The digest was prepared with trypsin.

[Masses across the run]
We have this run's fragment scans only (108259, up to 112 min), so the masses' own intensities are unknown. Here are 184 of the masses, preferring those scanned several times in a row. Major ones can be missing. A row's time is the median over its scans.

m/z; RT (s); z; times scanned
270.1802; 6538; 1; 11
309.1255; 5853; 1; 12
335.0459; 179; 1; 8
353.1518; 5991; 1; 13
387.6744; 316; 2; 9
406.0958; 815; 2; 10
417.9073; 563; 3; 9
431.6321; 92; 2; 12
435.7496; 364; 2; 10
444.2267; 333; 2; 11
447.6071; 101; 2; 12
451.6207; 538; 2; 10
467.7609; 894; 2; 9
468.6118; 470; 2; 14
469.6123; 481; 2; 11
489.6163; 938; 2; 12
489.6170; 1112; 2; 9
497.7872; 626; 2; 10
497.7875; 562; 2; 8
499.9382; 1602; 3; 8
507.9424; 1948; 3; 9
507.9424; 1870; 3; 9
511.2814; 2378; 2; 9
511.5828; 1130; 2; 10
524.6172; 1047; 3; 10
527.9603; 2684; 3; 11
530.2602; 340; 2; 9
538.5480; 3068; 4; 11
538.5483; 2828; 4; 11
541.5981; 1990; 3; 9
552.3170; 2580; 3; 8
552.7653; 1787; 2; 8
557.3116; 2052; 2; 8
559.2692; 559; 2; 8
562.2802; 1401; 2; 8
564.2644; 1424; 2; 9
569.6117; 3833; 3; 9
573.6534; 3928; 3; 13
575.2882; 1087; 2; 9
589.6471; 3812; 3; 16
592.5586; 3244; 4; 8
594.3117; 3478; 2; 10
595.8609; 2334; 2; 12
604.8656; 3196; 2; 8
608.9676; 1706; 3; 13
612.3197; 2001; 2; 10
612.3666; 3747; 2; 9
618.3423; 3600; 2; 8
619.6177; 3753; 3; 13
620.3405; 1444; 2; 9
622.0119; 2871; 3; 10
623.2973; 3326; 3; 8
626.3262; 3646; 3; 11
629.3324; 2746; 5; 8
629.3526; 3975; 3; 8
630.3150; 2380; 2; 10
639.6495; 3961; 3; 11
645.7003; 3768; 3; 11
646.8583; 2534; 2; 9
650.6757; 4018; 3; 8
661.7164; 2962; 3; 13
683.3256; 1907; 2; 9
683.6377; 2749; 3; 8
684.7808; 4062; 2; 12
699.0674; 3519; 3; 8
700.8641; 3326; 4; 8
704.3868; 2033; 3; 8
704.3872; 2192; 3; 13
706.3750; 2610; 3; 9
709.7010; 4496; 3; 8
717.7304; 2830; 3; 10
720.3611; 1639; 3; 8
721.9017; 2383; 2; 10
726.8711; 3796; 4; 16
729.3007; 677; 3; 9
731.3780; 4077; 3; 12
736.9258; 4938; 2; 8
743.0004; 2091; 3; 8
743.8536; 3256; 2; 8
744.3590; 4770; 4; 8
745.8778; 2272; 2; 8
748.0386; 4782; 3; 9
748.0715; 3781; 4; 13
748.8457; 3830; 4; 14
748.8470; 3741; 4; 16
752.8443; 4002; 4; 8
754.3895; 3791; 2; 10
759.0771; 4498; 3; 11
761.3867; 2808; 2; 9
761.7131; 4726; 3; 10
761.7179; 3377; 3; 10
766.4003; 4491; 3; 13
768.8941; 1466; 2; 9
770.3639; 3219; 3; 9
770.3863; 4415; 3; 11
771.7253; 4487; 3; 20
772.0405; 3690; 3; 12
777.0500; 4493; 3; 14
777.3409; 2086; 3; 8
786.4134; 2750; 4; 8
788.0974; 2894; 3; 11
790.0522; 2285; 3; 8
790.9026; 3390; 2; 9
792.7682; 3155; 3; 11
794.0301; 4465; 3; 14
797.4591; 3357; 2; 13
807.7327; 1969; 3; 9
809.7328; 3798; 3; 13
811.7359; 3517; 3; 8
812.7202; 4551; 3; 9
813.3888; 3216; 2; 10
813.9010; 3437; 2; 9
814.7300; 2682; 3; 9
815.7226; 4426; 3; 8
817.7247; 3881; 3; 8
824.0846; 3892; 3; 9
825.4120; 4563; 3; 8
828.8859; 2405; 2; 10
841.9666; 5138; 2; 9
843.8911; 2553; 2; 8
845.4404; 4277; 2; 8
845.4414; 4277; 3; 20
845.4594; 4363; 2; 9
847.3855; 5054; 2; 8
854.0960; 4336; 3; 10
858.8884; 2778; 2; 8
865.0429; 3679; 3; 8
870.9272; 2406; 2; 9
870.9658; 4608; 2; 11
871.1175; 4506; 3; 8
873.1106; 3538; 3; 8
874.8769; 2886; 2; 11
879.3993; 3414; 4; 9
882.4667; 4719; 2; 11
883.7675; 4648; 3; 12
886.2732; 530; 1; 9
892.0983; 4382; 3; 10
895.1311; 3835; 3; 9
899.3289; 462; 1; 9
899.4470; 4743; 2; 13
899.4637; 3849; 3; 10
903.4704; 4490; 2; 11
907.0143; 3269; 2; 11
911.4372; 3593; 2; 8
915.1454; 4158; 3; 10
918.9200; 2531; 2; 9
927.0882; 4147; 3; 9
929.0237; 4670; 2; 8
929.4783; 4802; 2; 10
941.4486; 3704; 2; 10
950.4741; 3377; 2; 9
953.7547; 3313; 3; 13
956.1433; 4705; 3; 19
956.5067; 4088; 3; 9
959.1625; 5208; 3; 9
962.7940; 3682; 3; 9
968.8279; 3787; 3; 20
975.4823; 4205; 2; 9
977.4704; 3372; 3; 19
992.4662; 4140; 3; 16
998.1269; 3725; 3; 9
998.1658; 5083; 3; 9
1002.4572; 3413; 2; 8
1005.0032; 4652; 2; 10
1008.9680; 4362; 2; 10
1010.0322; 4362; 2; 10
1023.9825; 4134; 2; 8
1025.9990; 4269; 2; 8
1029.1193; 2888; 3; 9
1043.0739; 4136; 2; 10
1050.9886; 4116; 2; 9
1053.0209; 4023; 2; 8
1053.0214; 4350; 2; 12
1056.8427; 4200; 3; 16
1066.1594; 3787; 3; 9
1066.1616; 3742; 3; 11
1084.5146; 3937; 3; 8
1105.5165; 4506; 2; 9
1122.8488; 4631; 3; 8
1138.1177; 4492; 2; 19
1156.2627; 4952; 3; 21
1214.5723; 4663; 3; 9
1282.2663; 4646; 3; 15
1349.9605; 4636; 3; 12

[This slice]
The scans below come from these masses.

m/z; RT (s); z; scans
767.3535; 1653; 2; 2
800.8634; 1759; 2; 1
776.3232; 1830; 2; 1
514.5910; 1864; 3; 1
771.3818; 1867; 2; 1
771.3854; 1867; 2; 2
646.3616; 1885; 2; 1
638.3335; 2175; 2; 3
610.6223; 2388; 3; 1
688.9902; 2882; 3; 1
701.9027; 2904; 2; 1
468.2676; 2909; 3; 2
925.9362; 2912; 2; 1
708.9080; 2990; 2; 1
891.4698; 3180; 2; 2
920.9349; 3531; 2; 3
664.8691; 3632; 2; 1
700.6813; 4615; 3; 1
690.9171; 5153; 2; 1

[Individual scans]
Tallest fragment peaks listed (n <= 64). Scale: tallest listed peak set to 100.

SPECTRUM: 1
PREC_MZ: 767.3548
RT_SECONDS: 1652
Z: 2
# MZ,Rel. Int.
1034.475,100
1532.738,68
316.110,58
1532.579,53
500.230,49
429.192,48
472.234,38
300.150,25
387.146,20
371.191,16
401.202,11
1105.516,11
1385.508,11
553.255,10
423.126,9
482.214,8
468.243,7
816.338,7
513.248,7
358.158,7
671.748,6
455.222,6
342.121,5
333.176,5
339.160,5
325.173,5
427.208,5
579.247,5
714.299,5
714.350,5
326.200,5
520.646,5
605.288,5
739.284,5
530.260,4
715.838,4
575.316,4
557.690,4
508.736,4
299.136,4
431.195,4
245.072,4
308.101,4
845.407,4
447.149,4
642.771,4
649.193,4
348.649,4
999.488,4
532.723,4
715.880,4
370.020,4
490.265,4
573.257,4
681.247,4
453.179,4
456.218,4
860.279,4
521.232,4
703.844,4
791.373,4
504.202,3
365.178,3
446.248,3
Proposed peptides:
#1 AEDLAPSETVQMDK	40%
Peak annotations: int(DLA) = 300.15, b3 = 316.11, int(EDL) = 358.16, b4 = 429.19, a5 = 472.23, b5-H2O = 482.21, b5 = 500.23, y4-NH3 = 504.20, y9-H2O++ = 508.74, y4 = 521.23, y10++ = 553.26, y9 = 1034.48, y10 = 1105.52

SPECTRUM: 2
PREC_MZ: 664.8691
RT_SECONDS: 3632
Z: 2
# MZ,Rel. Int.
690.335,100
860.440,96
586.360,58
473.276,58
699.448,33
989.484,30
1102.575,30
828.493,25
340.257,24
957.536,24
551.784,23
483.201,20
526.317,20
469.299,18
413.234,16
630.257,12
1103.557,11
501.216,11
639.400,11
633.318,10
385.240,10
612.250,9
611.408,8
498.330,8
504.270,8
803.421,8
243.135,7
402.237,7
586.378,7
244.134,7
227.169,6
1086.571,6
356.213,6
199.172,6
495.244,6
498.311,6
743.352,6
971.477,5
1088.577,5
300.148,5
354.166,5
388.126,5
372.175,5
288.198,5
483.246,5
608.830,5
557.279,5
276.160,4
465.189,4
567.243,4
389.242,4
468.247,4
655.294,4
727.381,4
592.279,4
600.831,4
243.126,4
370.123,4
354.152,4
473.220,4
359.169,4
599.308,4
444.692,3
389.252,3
Proposed peptides:
#1 LLLEGIGEDITR	99%
Peak annotations: b2 = 227.17, y2 = 276.16, b3 = 340.26, int(LLE) = 356.21, y3 = 389.25, int(LLEG) = 413.23, b4 = 469.30, y9++ = 495.24, y4 = 504.27, b5 = 526.32, y10++ = 551.78, a6 = 611.41, y5 = 633.32, b6 = 639.40, y6 = 690.34, y7 = 803.42, y8 = 860.44, y9-H2O = 971.48, y9 = 989.48, y10 = 1102.58

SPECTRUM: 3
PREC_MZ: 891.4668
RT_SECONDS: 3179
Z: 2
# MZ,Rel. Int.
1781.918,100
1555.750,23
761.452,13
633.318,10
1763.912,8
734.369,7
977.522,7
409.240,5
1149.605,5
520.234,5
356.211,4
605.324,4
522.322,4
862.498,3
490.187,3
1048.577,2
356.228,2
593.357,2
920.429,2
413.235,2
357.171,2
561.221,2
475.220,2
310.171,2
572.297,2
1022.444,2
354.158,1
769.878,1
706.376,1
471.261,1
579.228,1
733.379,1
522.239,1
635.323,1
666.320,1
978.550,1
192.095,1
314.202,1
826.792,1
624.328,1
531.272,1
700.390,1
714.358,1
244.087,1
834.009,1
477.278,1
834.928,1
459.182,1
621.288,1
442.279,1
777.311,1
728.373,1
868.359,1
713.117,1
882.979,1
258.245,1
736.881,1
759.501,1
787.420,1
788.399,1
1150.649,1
Proposed peptides:
#1 LIEGGYTADTPAAIVYK	99%
Peak annotations: y2 = 310.17, b3 = 356.21, int(IEGG) = 357.17, y3 = 409.24, b4 = 413.24, y4 = 522.32, y5 = 593.36, a6 = 605.32, b6 = 633.32, a7 = 706.38, b7 = 734.37, y7 = 761.45, y15-NH3++ = 769.88, y16++ = 834.93, y8 = 862.50, b9 = 920.43, y9 = 977.52, y10 = 1048.58, y11 = 1149.61, y15 = 1555.75, prec = 1781.92

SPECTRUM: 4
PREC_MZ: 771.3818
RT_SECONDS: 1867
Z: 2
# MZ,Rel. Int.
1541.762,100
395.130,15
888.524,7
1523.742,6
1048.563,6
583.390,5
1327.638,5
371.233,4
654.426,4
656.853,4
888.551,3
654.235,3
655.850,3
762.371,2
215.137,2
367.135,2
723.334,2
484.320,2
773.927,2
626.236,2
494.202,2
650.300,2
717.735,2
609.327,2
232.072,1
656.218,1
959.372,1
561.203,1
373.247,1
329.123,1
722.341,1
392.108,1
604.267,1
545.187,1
Proposed peptides:
#1 C(cam)AYVC(cam)PHAVIRPV	99%
Peak annotations: y2 = 215.14, b2 = 232.07, a3 = 367.14, y3 = 371.23, b3 = 395.13, y4 = 484.32, b4 = 494.20, y5 = 583.39, a5 = 626.24, b5 = 654.24, y6 = 654.43, y11++ = 655.85, prec-H2O++ = 762.37, y8 = 888.55, b8 = 959.37, y9 = 1048.56, b11 = 1327.64, prec = 1541.76

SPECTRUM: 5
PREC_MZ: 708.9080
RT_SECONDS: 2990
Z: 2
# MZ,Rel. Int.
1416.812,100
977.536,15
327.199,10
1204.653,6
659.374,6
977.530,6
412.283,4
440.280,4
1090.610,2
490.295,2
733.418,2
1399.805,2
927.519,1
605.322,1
Proposed peptides:
#1 VLNLPFKDTISR(me)	80%
Peak annotations: b3 = 327.20, b4 = 440.28, y4 = 490.30, y5 = 605.32, y11++ = 659.37, y6 = 733.42, b8 = 927.52, y8 = 977.54, y9 = 1090.61, y10 = 1204.65, prec = 1416.81

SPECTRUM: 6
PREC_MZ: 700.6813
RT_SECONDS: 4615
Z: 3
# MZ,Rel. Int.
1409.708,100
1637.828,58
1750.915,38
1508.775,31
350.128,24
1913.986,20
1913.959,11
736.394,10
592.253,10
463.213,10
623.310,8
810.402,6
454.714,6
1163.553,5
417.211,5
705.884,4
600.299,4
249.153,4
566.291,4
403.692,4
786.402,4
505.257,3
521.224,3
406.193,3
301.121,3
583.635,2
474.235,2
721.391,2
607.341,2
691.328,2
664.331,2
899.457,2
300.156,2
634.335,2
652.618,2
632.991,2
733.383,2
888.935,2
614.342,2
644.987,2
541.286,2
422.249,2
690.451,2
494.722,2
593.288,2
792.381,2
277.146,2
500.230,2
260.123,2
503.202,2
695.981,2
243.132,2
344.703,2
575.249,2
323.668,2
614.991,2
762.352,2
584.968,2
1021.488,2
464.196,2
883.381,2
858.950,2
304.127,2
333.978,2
Proposed peptides:
#1 ADYLEVPLYHYLGGFNTK	99%
Peak annotations: int(LE) = 243.13, b3 = 350.13, int(YLE) = 406.19, b4 = 463.21, int(DYLE) = 521.22, y5 = 566.29, b5 = 592.25, y10++ = 600.30, y6 = 623.31, b6 = 691.33, y7 = 736.39, y14-H2O++ = 810.40, y8 = 899.46, y12 = 1409.71, y13 = 1508.78, y14 = 1637.83, y15 = 1750.92, y16 = 1913.99

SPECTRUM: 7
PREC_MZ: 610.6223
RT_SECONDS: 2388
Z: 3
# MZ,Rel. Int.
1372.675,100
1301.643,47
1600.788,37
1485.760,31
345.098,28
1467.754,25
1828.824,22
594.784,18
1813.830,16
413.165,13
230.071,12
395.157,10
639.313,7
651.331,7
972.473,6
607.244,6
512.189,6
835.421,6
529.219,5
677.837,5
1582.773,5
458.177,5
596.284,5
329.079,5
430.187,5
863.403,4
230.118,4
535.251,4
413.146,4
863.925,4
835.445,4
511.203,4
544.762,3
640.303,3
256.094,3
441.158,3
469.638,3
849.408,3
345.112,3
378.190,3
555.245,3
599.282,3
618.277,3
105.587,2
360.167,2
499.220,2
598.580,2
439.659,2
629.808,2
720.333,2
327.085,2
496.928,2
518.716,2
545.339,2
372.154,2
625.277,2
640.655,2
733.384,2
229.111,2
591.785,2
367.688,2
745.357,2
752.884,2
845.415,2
Proposed peptides:
#1 DNDLALTDHTPGFGSAAK	90%
Peak annotations: b2 = 230.07, b3-H2O = 327.09, b3 = 345.10, y8++ = 367.69, a4 = 430.19, b4-NH3 = 441.16, b4 = 458.18, b5-H2O = 511.20, b5-NH3 = 512.19, b5 = 529.22, y11-H2O++ = 535.25, y12++ = 594.78, b6-NH3 = 625.28, y13++ = 651.33, y14-H2O++ = 677.84, y9 = 835.42, y17-NH3++ = 849.41, y10 = 972.47, y13 = 1301.64, y14 = 1372.68, y15-H2O = 1467.75, y15 = 1485.76, y16-H2O = 1582.77, y16 = 1600.79

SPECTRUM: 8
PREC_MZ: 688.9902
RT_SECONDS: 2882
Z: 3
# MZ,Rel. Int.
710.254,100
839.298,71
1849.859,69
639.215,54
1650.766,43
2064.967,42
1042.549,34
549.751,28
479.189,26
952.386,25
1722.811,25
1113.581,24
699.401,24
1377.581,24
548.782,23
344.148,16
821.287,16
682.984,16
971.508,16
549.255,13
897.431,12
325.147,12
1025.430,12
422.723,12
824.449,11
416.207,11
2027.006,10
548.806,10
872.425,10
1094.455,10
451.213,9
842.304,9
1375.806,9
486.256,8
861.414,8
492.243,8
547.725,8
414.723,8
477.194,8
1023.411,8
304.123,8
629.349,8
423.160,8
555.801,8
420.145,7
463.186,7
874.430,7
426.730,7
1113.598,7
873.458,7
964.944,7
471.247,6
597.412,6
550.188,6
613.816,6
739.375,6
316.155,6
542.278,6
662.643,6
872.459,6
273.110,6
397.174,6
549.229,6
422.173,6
Proposed peptides:
#1 TNGAATDKLVAALEAC(cam)GC(cam)DK	99%
Peak annotations: b4 = 344.15, b5-H2O = 397.17, y7++ = 420.15, y3 = 422.17, y4 = 479.19, b10++ = 486.26, y10++ = 547.73, b12-NH3++ = 548.78, y5 = 639.22, prec-H2O+++ = 682.98, y6 = 710.25, y7-H2O = 821.29, y7 = 839.30, y16++ = 861.41, b9 = 872.46, b9 M+1 = 873.46, y8 = 952.39, b10 = 971.51, y9 = 1023.41, b11 = 1042.55, y10 = 1094.46, b12 = 1113.60, y15 = 1650.77, y18 = 1849.86, prec = 2064.97

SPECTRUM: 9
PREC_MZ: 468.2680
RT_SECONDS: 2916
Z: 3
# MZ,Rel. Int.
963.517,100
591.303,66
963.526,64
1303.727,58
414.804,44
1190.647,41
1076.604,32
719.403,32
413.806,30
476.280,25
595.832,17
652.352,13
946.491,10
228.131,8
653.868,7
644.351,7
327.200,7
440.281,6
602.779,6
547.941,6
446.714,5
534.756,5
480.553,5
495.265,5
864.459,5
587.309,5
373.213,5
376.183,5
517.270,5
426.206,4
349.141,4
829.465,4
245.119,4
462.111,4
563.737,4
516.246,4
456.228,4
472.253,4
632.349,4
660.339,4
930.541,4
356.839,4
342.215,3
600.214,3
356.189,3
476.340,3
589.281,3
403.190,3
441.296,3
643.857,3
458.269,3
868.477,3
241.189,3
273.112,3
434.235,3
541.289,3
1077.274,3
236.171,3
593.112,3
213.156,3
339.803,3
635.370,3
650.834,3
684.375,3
Proposed peptides:
#1 VLNLPFKDTISR	99%
Peak annotations: b2 = 213.16, int(LN) = 228.13, y2-NH3 = 245.12, b3 = 327.20, b4 = 440.28, y4-H2O = 458.27, int(NLPF) = 472.25, y4 = 476.28, y10-NH3++ = 587.31, y5 = 591.30, y10++ = 595.83, y11-NH3++ = 643.86, y6 = 719.40, y8-NH3 = 946.49, y8 = 963.53, y9 = 1076.60, y10 = 1190.65, y11 = 1303.73

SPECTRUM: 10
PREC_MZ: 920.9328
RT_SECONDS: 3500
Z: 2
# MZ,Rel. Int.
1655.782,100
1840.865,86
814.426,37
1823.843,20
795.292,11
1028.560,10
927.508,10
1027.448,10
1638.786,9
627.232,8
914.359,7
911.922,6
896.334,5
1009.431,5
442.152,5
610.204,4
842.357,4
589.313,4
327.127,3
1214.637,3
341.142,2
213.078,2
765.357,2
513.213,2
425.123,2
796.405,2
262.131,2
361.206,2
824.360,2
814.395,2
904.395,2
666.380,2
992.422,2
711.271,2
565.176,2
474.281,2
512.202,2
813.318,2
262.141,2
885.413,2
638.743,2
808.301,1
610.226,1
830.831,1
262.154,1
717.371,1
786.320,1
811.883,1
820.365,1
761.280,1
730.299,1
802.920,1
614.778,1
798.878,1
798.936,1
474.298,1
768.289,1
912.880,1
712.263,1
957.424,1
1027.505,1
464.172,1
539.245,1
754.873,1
Proposed peptides:
#1 ANPDNDWTLPQDIVDK	99%
Peak annotations: y2 = 262.14, int(NPD) = 327.13, int(PQD) = 341.14, y3 = 361.21, int(PDND) = 442.15, y4 = 474.30, b5 = 512.20, y5 = 589.31, b6-NH3 = 610.20, b6 = 627.23, y6 = 717.37, b7-H2O = 795.29, y7-H2O = 796.41, b7 = 813.32, y7 = 814.43, y15++ = 885.41, b8-H2O = 896.33, prec-H2O++ = 911.92, b8 = 914.36, y8 = 927.51, b9-H2O = 1009.43, b9 = 1027.45, y9 = 1028.56, y10 = 1214.64, y14-NH3 = 1638.79, y14 = 1655.78, prec = 1840.87

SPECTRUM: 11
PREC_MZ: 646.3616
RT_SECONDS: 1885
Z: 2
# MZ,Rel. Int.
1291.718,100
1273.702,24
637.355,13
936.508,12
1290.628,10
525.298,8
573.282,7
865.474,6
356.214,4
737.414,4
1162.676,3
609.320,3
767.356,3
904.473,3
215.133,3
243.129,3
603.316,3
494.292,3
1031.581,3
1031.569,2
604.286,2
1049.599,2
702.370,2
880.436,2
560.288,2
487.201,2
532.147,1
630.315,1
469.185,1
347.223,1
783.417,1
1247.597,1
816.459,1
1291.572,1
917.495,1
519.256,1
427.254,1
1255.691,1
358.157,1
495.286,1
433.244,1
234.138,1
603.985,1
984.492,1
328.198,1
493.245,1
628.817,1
Proposed peptides:
#1 EILAQKDFLSK	99%
Peak annotations: a2 = 215.13, b2 = 243.13, int(AQK) = 328.20, y3 = 347.22, b3 = 356.21, b4 = 427.25, y7++ = 433.24, y4 = 494.29, int(QKDF) = 519.26, y9++ = 525.30, y5 = 609.32, prec-H2O++ = 637.36, y6 = 737.41, y7 = 865.47, y8 = 936.51, y9-H2O = 1031.58, y9 = 1049.60, y10 = 1162.68, prec = 1291.72

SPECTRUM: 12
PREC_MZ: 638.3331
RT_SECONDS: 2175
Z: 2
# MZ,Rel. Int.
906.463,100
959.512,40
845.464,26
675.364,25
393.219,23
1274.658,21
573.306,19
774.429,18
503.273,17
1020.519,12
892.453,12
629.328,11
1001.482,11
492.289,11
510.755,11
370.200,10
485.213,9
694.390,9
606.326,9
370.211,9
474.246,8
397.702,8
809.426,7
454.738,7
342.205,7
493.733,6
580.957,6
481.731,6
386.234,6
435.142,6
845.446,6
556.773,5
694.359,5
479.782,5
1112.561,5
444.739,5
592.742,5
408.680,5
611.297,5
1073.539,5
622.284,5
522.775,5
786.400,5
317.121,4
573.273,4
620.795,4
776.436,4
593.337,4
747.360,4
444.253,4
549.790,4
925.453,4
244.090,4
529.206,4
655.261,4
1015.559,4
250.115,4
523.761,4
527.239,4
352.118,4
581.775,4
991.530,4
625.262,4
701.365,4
Proposed peptides:
#1 LAMNAVTAAGIDK as its M+1 isotope	85%
Peak annotations: y5 = 503.27, prec-NH3++ = 629.33, y7 = 675.36, b7 = 701.37, y8 = 774.43, y9 = 845.46, y10 = 959.51, y11-NH3 = 1073.54

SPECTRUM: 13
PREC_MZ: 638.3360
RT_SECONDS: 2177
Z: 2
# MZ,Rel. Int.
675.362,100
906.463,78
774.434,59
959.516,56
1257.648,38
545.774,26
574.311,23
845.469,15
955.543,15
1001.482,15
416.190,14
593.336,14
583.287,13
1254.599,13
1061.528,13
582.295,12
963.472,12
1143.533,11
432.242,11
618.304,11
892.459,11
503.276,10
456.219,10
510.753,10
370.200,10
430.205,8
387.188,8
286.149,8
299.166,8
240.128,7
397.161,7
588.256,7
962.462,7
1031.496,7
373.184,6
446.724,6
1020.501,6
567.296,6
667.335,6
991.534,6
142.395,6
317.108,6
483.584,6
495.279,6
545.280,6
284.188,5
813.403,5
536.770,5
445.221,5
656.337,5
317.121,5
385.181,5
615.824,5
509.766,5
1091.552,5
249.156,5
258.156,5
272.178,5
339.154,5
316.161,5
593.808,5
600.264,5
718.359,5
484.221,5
Proposed peptides:
#1 LAMNAVTAAGIDK as its M+1 isotope	99%
Peak annotations: b3 = 316.16, int(MNAV) = 416.19, b4 = 430.21, y4 = 432.24, b5-NH3 = 484.22, y5 = 503.28, y11-H2O++ = 536.77, y11++ = 545.77, y6 = 574.31, b6-H2O = 582.30, b6-NH3 = 583.29, y7 = 675.36, y8 = 774.43, y9 = 845.47, y10 = 959.52

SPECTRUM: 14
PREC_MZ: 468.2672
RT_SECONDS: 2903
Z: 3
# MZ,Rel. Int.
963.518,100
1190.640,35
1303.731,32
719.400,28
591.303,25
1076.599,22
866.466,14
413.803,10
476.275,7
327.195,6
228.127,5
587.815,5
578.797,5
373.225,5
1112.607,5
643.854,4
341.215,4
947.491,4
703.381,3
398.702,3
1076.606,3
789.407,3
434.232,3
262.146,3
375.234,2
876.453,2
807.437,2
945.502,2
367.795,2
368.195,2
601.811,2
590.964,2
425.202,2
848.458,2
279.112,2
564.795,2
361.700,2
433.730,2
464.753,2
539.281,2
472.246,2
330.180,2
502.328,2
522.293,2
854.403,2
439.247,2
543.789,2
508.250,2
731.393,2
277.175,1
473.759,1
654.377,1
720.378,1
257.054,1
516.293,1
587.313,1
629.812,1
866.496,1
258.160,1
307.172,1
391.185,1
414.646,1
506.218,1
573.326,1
The same precursor as scan 9 and at about the same time. The peaks in common include that scan's b3, y4, y5, y6, y8, y9, y10 and y11.
Proposed peptides:
#1 VLNLPFKDTISR	99%
Peak annotations: y2 = 262.15, b3 = 327.20, int(LNL) = 341.22, y3 = 375.23, y7++ = 433.73, y8-NH3++ = 473.76, y4 = 476.28, y10-NH3++ = 587.31, y5 = 591.30, y11-NH3++ = 643.85, y6 = 719.40, y7-H2O = 848.46, y7 = 866.47, y8-H2O = 945.50, y8 = 963.52, y9 = 1076.61, y10 = 1190.64, y11 = 1303.73

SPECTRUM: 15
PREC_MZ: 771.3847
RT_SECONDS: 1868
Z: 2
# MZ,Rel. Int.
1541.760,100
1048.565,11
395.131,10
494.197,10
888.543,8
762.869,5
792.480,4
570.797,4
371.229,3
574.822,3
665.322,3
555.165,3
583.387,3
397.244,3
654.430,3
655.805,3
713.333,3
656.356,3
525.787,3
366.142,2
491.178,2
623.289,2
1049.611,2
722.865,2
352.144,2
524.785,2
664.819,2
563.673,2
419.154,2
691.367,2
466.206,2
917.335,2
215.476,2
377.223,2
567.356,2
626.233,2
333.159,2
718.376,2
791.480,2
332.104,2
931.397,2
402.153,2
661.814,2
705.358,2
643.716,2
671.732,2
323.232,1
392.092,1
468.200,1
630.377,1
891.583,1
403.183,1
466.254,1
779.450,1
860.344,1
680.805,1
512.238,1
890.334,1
The same precursor as scan 4 and at about the same time. Recurring here: that scan's b3, b4, y5, y6, y8 and y9.
Proposed peptides:
#1 C(cam)AYVC(cam)PHAVIRPV	99%
Peak annotations: b3 = 395.13, a4 = 466.21, b4 = 494.20, y9++ = 524.79, y5 = 583.39, y6 = 654.43, b11-NH3++ = 655.81, y12++ = 691.37, prec-NH3++ = 762.87, y7 = 791.48, y8 = 888.54, y9 = 1048.57, prec = 1541.76

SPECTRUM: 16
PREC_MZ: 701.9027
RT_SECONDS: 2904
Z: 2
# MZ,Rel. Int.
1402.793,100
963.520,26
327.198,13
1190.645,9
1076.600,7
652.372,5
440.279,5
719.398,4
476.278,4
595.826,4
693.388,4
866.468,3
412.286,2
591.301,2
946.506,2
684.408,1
Same neutral mass as scan 9, in a different charge state and at about the same time. The peaks in common include that scan's b4, y4, y5, y6, y8, y9, y10 and y10++.
Proposed peptides:
#1 VLNLPFKDTISR	99%
Peak annotations: b3 = 327.20, a4 = 412.29, b4 = 440.28, y4 = 476.28, y5 = 591.30, y10++ = 595.83, y11++ = 652.37, b6 = 684.41, prec-NH3++ = 693.39, y6 = 719.40, y7 = 866.47, y8-NH3 = 946.51, y8 = 963.52, y9 = 1076.60, y10 = 1190.65, prec = 1402.79

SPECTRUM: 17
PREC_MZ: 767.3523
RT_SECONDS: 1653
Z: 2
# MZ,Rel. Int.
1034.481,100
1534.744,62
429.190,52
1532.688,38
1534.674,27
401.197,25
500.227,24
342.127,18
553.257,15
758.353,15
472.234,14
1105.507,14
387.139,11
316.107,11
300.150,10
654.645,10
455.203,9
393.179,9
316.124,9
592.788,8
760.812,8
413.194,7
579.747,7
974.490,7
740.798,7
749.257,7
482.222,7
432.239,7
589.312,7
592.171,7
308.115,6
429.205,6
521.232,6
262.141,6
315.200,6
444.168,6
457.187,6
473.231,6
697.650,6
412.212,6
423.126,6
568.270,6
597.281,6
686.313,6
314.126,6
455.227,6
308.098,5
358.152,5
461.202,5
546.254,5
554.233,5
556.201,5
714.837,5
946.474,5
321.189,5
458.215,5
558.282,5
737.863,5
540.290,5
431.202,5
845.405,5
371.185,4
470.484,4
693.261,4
Proposed peptides:
#1 AEDLAPSETVQMDK	90%
Peak annotations: y2 = 262.14, int(DLA) = 300.15, b3 = 316.11, y3 = 393.18, a4 = 401.20, int(EDLA) = 429.19, b4 = 429.21, a5 = 472.23, b5-H2O = 482.22, b5 = 500.23, y4 = 521.23, y10++ = 553.26, b6 = 597.28, prec-H2O++ = 758.35, y9 = 1034.48, y10 = 1105.51

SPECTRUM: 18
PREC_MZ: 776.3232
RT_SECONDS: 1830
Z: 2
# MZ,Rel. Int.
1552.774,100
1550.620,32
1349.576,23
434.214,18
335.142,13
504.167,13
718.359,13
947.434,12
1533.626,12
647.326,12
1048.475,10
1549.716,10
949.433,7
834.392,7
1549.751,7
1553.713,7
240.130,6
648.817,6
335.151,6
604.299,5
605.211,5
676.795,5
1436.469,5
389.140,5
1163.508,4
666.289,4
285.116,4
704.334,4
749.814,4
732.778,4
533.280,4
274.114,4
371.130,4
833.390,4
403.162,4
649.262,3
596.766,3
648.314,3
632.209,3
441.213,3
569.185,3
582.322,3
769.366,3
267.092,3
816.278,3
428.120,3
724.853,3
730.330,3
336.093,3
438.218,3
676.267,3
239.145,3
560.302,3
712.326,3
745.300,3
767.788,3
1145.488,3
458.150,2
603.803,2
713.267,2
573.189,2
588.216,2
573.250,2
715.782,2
Proposed peptides:
#1 DSWDTNDANVVC(cam)R	99%
Peak annotations: y2 = 335.15, b3-H2O = 371.13, b3 = 389.14, y3 = 434.21, b4 = 504.17, y4 = 533.28, y10-H2O++ = 573.25, b5 = 605.21, y5 = 647.33, y11-H2O++ = 666.29, y6 = 718.36, b7-H2O = 816.28, y7 = 833.39, y8 = 947.43, y9 = 1048.48, y10-H2O = 1145.49, y10 = 1163.51, y11 = 1349.58

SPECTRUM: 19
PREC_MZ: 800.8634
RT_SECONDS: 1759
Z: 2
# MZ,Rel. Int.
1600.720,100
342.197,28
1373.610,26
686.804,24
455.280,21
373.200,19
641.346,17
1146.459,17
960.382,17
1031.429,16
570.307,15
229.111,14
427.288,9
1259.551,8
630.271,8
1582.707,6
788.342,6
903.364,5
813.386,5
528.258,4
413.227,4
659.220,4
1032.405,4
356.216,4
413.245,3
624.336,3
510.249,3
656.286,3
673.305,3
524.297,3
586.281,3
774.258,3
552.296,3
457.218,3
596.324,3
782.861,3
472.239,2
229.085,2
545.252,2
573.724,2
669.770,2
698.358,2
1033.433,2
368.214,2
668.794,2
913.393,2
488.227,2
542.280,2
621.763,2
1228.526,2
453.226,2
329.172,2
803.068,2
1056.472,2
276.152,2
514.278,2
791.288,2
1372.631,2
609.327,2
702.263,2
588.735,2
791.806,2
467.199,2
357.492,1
Proposed peptides:
#1 VEILDAGDDQGDPEK	99%
Peak annotations: y2 = 276.15, b3 = 342.20, int(EIL) = 356.22, y3 = 373.20, a4 = 427.29, b4 = 455.28, y4 = 488.23, y5 = 545.25, b5-H2O = 552.30, b5 = 570.31, y11++ = 573.72, y12-NH3++ = 621.76, y12++ = 630.27, b6 = 641.35, y6-NH3 = 656.29, y6 = 673.31, y13++ = 686.80, b7 = 698.36, y7 = 788.34, b8 = 813.39, y8 = 903.36, y9 = 960.38, y10 = 1031.43, b10 = 1056.47, y11 = 1146.46, b12 = 1228.53, y12 = 1259.55, y13 = 1372.63, prec = 1600.72

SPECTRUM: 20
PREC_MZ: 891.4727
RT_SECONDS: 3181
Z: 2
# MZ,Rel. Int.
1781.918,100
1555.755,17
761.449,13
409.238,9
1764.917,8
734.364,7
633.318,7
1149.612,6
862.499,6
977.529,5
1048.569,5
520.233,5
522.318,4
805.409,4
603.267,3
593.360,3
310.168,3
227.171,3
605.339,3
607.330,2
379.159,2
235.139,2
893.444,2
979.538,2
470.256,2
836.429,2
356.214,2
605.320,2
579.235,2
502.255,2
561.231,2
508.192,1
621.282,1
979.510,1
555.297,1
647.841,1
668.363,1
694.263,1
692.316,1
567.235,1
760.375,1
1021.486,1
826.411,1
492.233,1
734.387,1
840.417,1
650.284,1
Same precursor as scan 3 and at about the same time. Shared peaks include that scan's y4, y5, y7, y8, y9, y10, y11 and y15.
Proposed peptides:
#1 LIEGGYTADTPAAIVYK	90%
Peak annotations: b2 = 227.17, y2 = 310.17, b3 = 356.21, int(GGYT) = 379.16, y3 = 409.24, b5 = 470.26, y4 = 522.32, y5 = 593.36, a6 = 605.32, b6 = 633.32, y12-H2O++ = 647.84, b7 = 734.36, y7 = 761.45, b8 = 805.41, y16-NH3++ = 826.41, y8 = 862.50, y9 = 977.53, b10 = 1021.49, y10 = 1048.57, y11 = 1149.61, y15 = 1555.76, prec = 1781.92

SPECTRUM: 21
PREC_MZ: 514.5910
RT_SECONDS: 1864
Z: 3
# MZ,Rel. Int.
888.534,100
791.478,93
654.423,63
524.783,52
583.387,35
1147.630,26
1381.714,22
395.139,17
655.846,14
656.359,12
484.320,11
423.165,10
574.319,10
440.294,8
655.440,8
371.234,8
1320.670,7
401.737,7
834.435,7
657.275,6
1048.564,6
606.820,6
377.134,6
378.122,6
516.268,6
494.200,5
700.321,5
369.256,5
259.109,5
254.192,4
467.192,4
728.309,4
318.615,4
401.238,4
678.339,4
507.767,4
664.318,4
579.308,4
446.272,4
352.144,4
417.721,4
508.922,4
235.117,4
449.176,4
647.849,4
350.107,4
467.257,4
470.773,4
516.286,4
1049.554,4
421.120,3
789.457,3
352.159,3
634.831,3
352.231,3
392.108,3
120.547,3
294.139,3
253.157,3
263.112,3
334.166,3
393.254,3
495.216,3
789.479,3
The same neutral mass as scan 4, in a different charge state and at about the same time. The peaks in common include that scan's b4, y3, y4, y5, y6, y8, y9 and y11++.
Proposed peptides:
#1 C(cam)AYVC(cam)PHAVIRPV	99%
Peak annotations: int(PH) = 235.12, int(VIR) = 369.26, y3 = 371.23, b3 = 395.14, int(YVC(cam)) = 423.17, int(AVIR) = 440.29, y4 = 484.32, b4 = 494.20, prec-NH3+++ = 508.92, y9-NH3++ = 516.27, y9++ = 524.78, y10++ = 574.32, y5 = 583.39, y6 = 654.42, y11++ = 655.85, b11++ = 664.32, y7 = 791.48, y8 = 888.53, y9 = 1048.56, y10 = 1147.63, y12 = 1381.71

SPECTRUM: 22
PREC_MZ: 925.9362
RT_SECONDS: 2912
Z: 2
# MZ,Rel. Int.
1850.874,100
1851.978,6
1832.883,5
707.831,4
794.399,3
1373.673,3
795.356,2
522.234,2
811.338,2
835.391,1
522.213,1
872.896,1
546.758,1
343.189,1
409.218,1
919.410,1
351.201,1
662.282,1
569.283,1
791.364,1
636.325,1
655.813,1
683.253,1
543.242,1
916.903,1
Proposed peptides:
#1 TYDSTDKVLFSADGFGK	60%
Peak annotations: y3 = 351.20, b12-H2O++ = 655.81, b6 = 683.25, b7 = 811.34, prec = 1850.87

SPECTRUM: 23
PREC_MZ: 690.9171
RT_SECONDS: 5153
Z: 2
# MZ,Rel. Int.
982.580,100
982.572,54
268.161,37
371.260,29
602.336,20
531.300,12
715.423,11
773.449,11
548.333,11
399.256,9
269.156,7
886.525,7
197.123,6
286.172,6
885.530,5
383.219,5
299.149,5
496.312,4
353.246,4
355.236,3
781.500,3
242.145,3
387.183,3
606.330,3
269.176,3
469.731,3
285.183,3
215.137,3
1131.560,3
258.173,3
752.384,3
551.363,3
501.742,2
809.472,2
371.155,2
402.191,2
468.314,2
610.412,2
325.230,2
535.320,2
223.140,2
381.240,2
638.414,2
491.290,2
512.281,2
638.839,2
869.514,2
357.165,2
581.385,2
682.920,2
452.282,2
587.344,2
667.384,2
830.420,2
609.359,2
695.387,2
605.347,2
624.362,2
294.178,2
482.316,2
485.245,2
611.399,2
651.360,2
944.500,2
Proposed peptides:
#1 LTAIPLGIAGWLR	99%
Peak annotations: b2-H2O = 197.12, b2 = 215.14, b3-H2O = 268.16, b3 = 286.17, a4 = 371.26, b4-H2O = 381.24, b4 = 399.26, int(PLGIA) = 452.28, a5 = 468.31, b5 = 496.31, y4 = 531.30, y10++ = 548.33, y5 = 602.34, y6 = 715.42, y8 = 885.53, y9 = 982.58

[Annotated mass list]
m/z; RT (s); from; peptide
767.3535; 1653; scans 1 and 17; AEDLAPSETVQMDK
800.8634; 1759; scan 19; VEILDAGDDQGDPEK
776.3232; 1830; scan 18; DSWDTNDANVVC(cam)R
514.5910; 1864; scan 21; C(cam)AYVC(cam)PHAVIRPV
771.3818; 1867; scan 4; C(cam)AYVC(cam)PHAVIRPV
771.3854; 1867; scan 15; C(cam)AYVC(cam)PHAVIRPV
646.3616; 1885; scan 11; EILAQKDFLSK
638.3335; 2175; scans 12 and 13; LAMNAVTAAGIDK as its M+1 isotope
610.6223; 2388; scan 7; DNDLALTDHTPGFGSAAK
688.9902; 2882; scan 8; TNGAATDKLVAALEAC(cam)GC(cam)DK
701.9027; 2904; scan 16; VLNLPFKDTISR
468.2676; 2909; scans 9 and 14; VLNLPFKDTISR
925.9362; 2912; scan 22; TYDSTDKVLFSADGFGK (uncertain)
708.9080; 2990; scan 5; VLNLPFKDTISR(me) (uncertain)
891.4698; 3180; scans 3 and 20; LIEGGYTADTPAAIVYK
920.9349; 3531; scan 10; ANPDNDWTLPQDIVDK
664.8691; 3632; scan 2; LLLEGIGEDITR
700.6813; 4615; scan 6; ADYLEVPLYHYLGGFNTK
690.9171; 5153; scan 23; LTAIPLGIAGWLR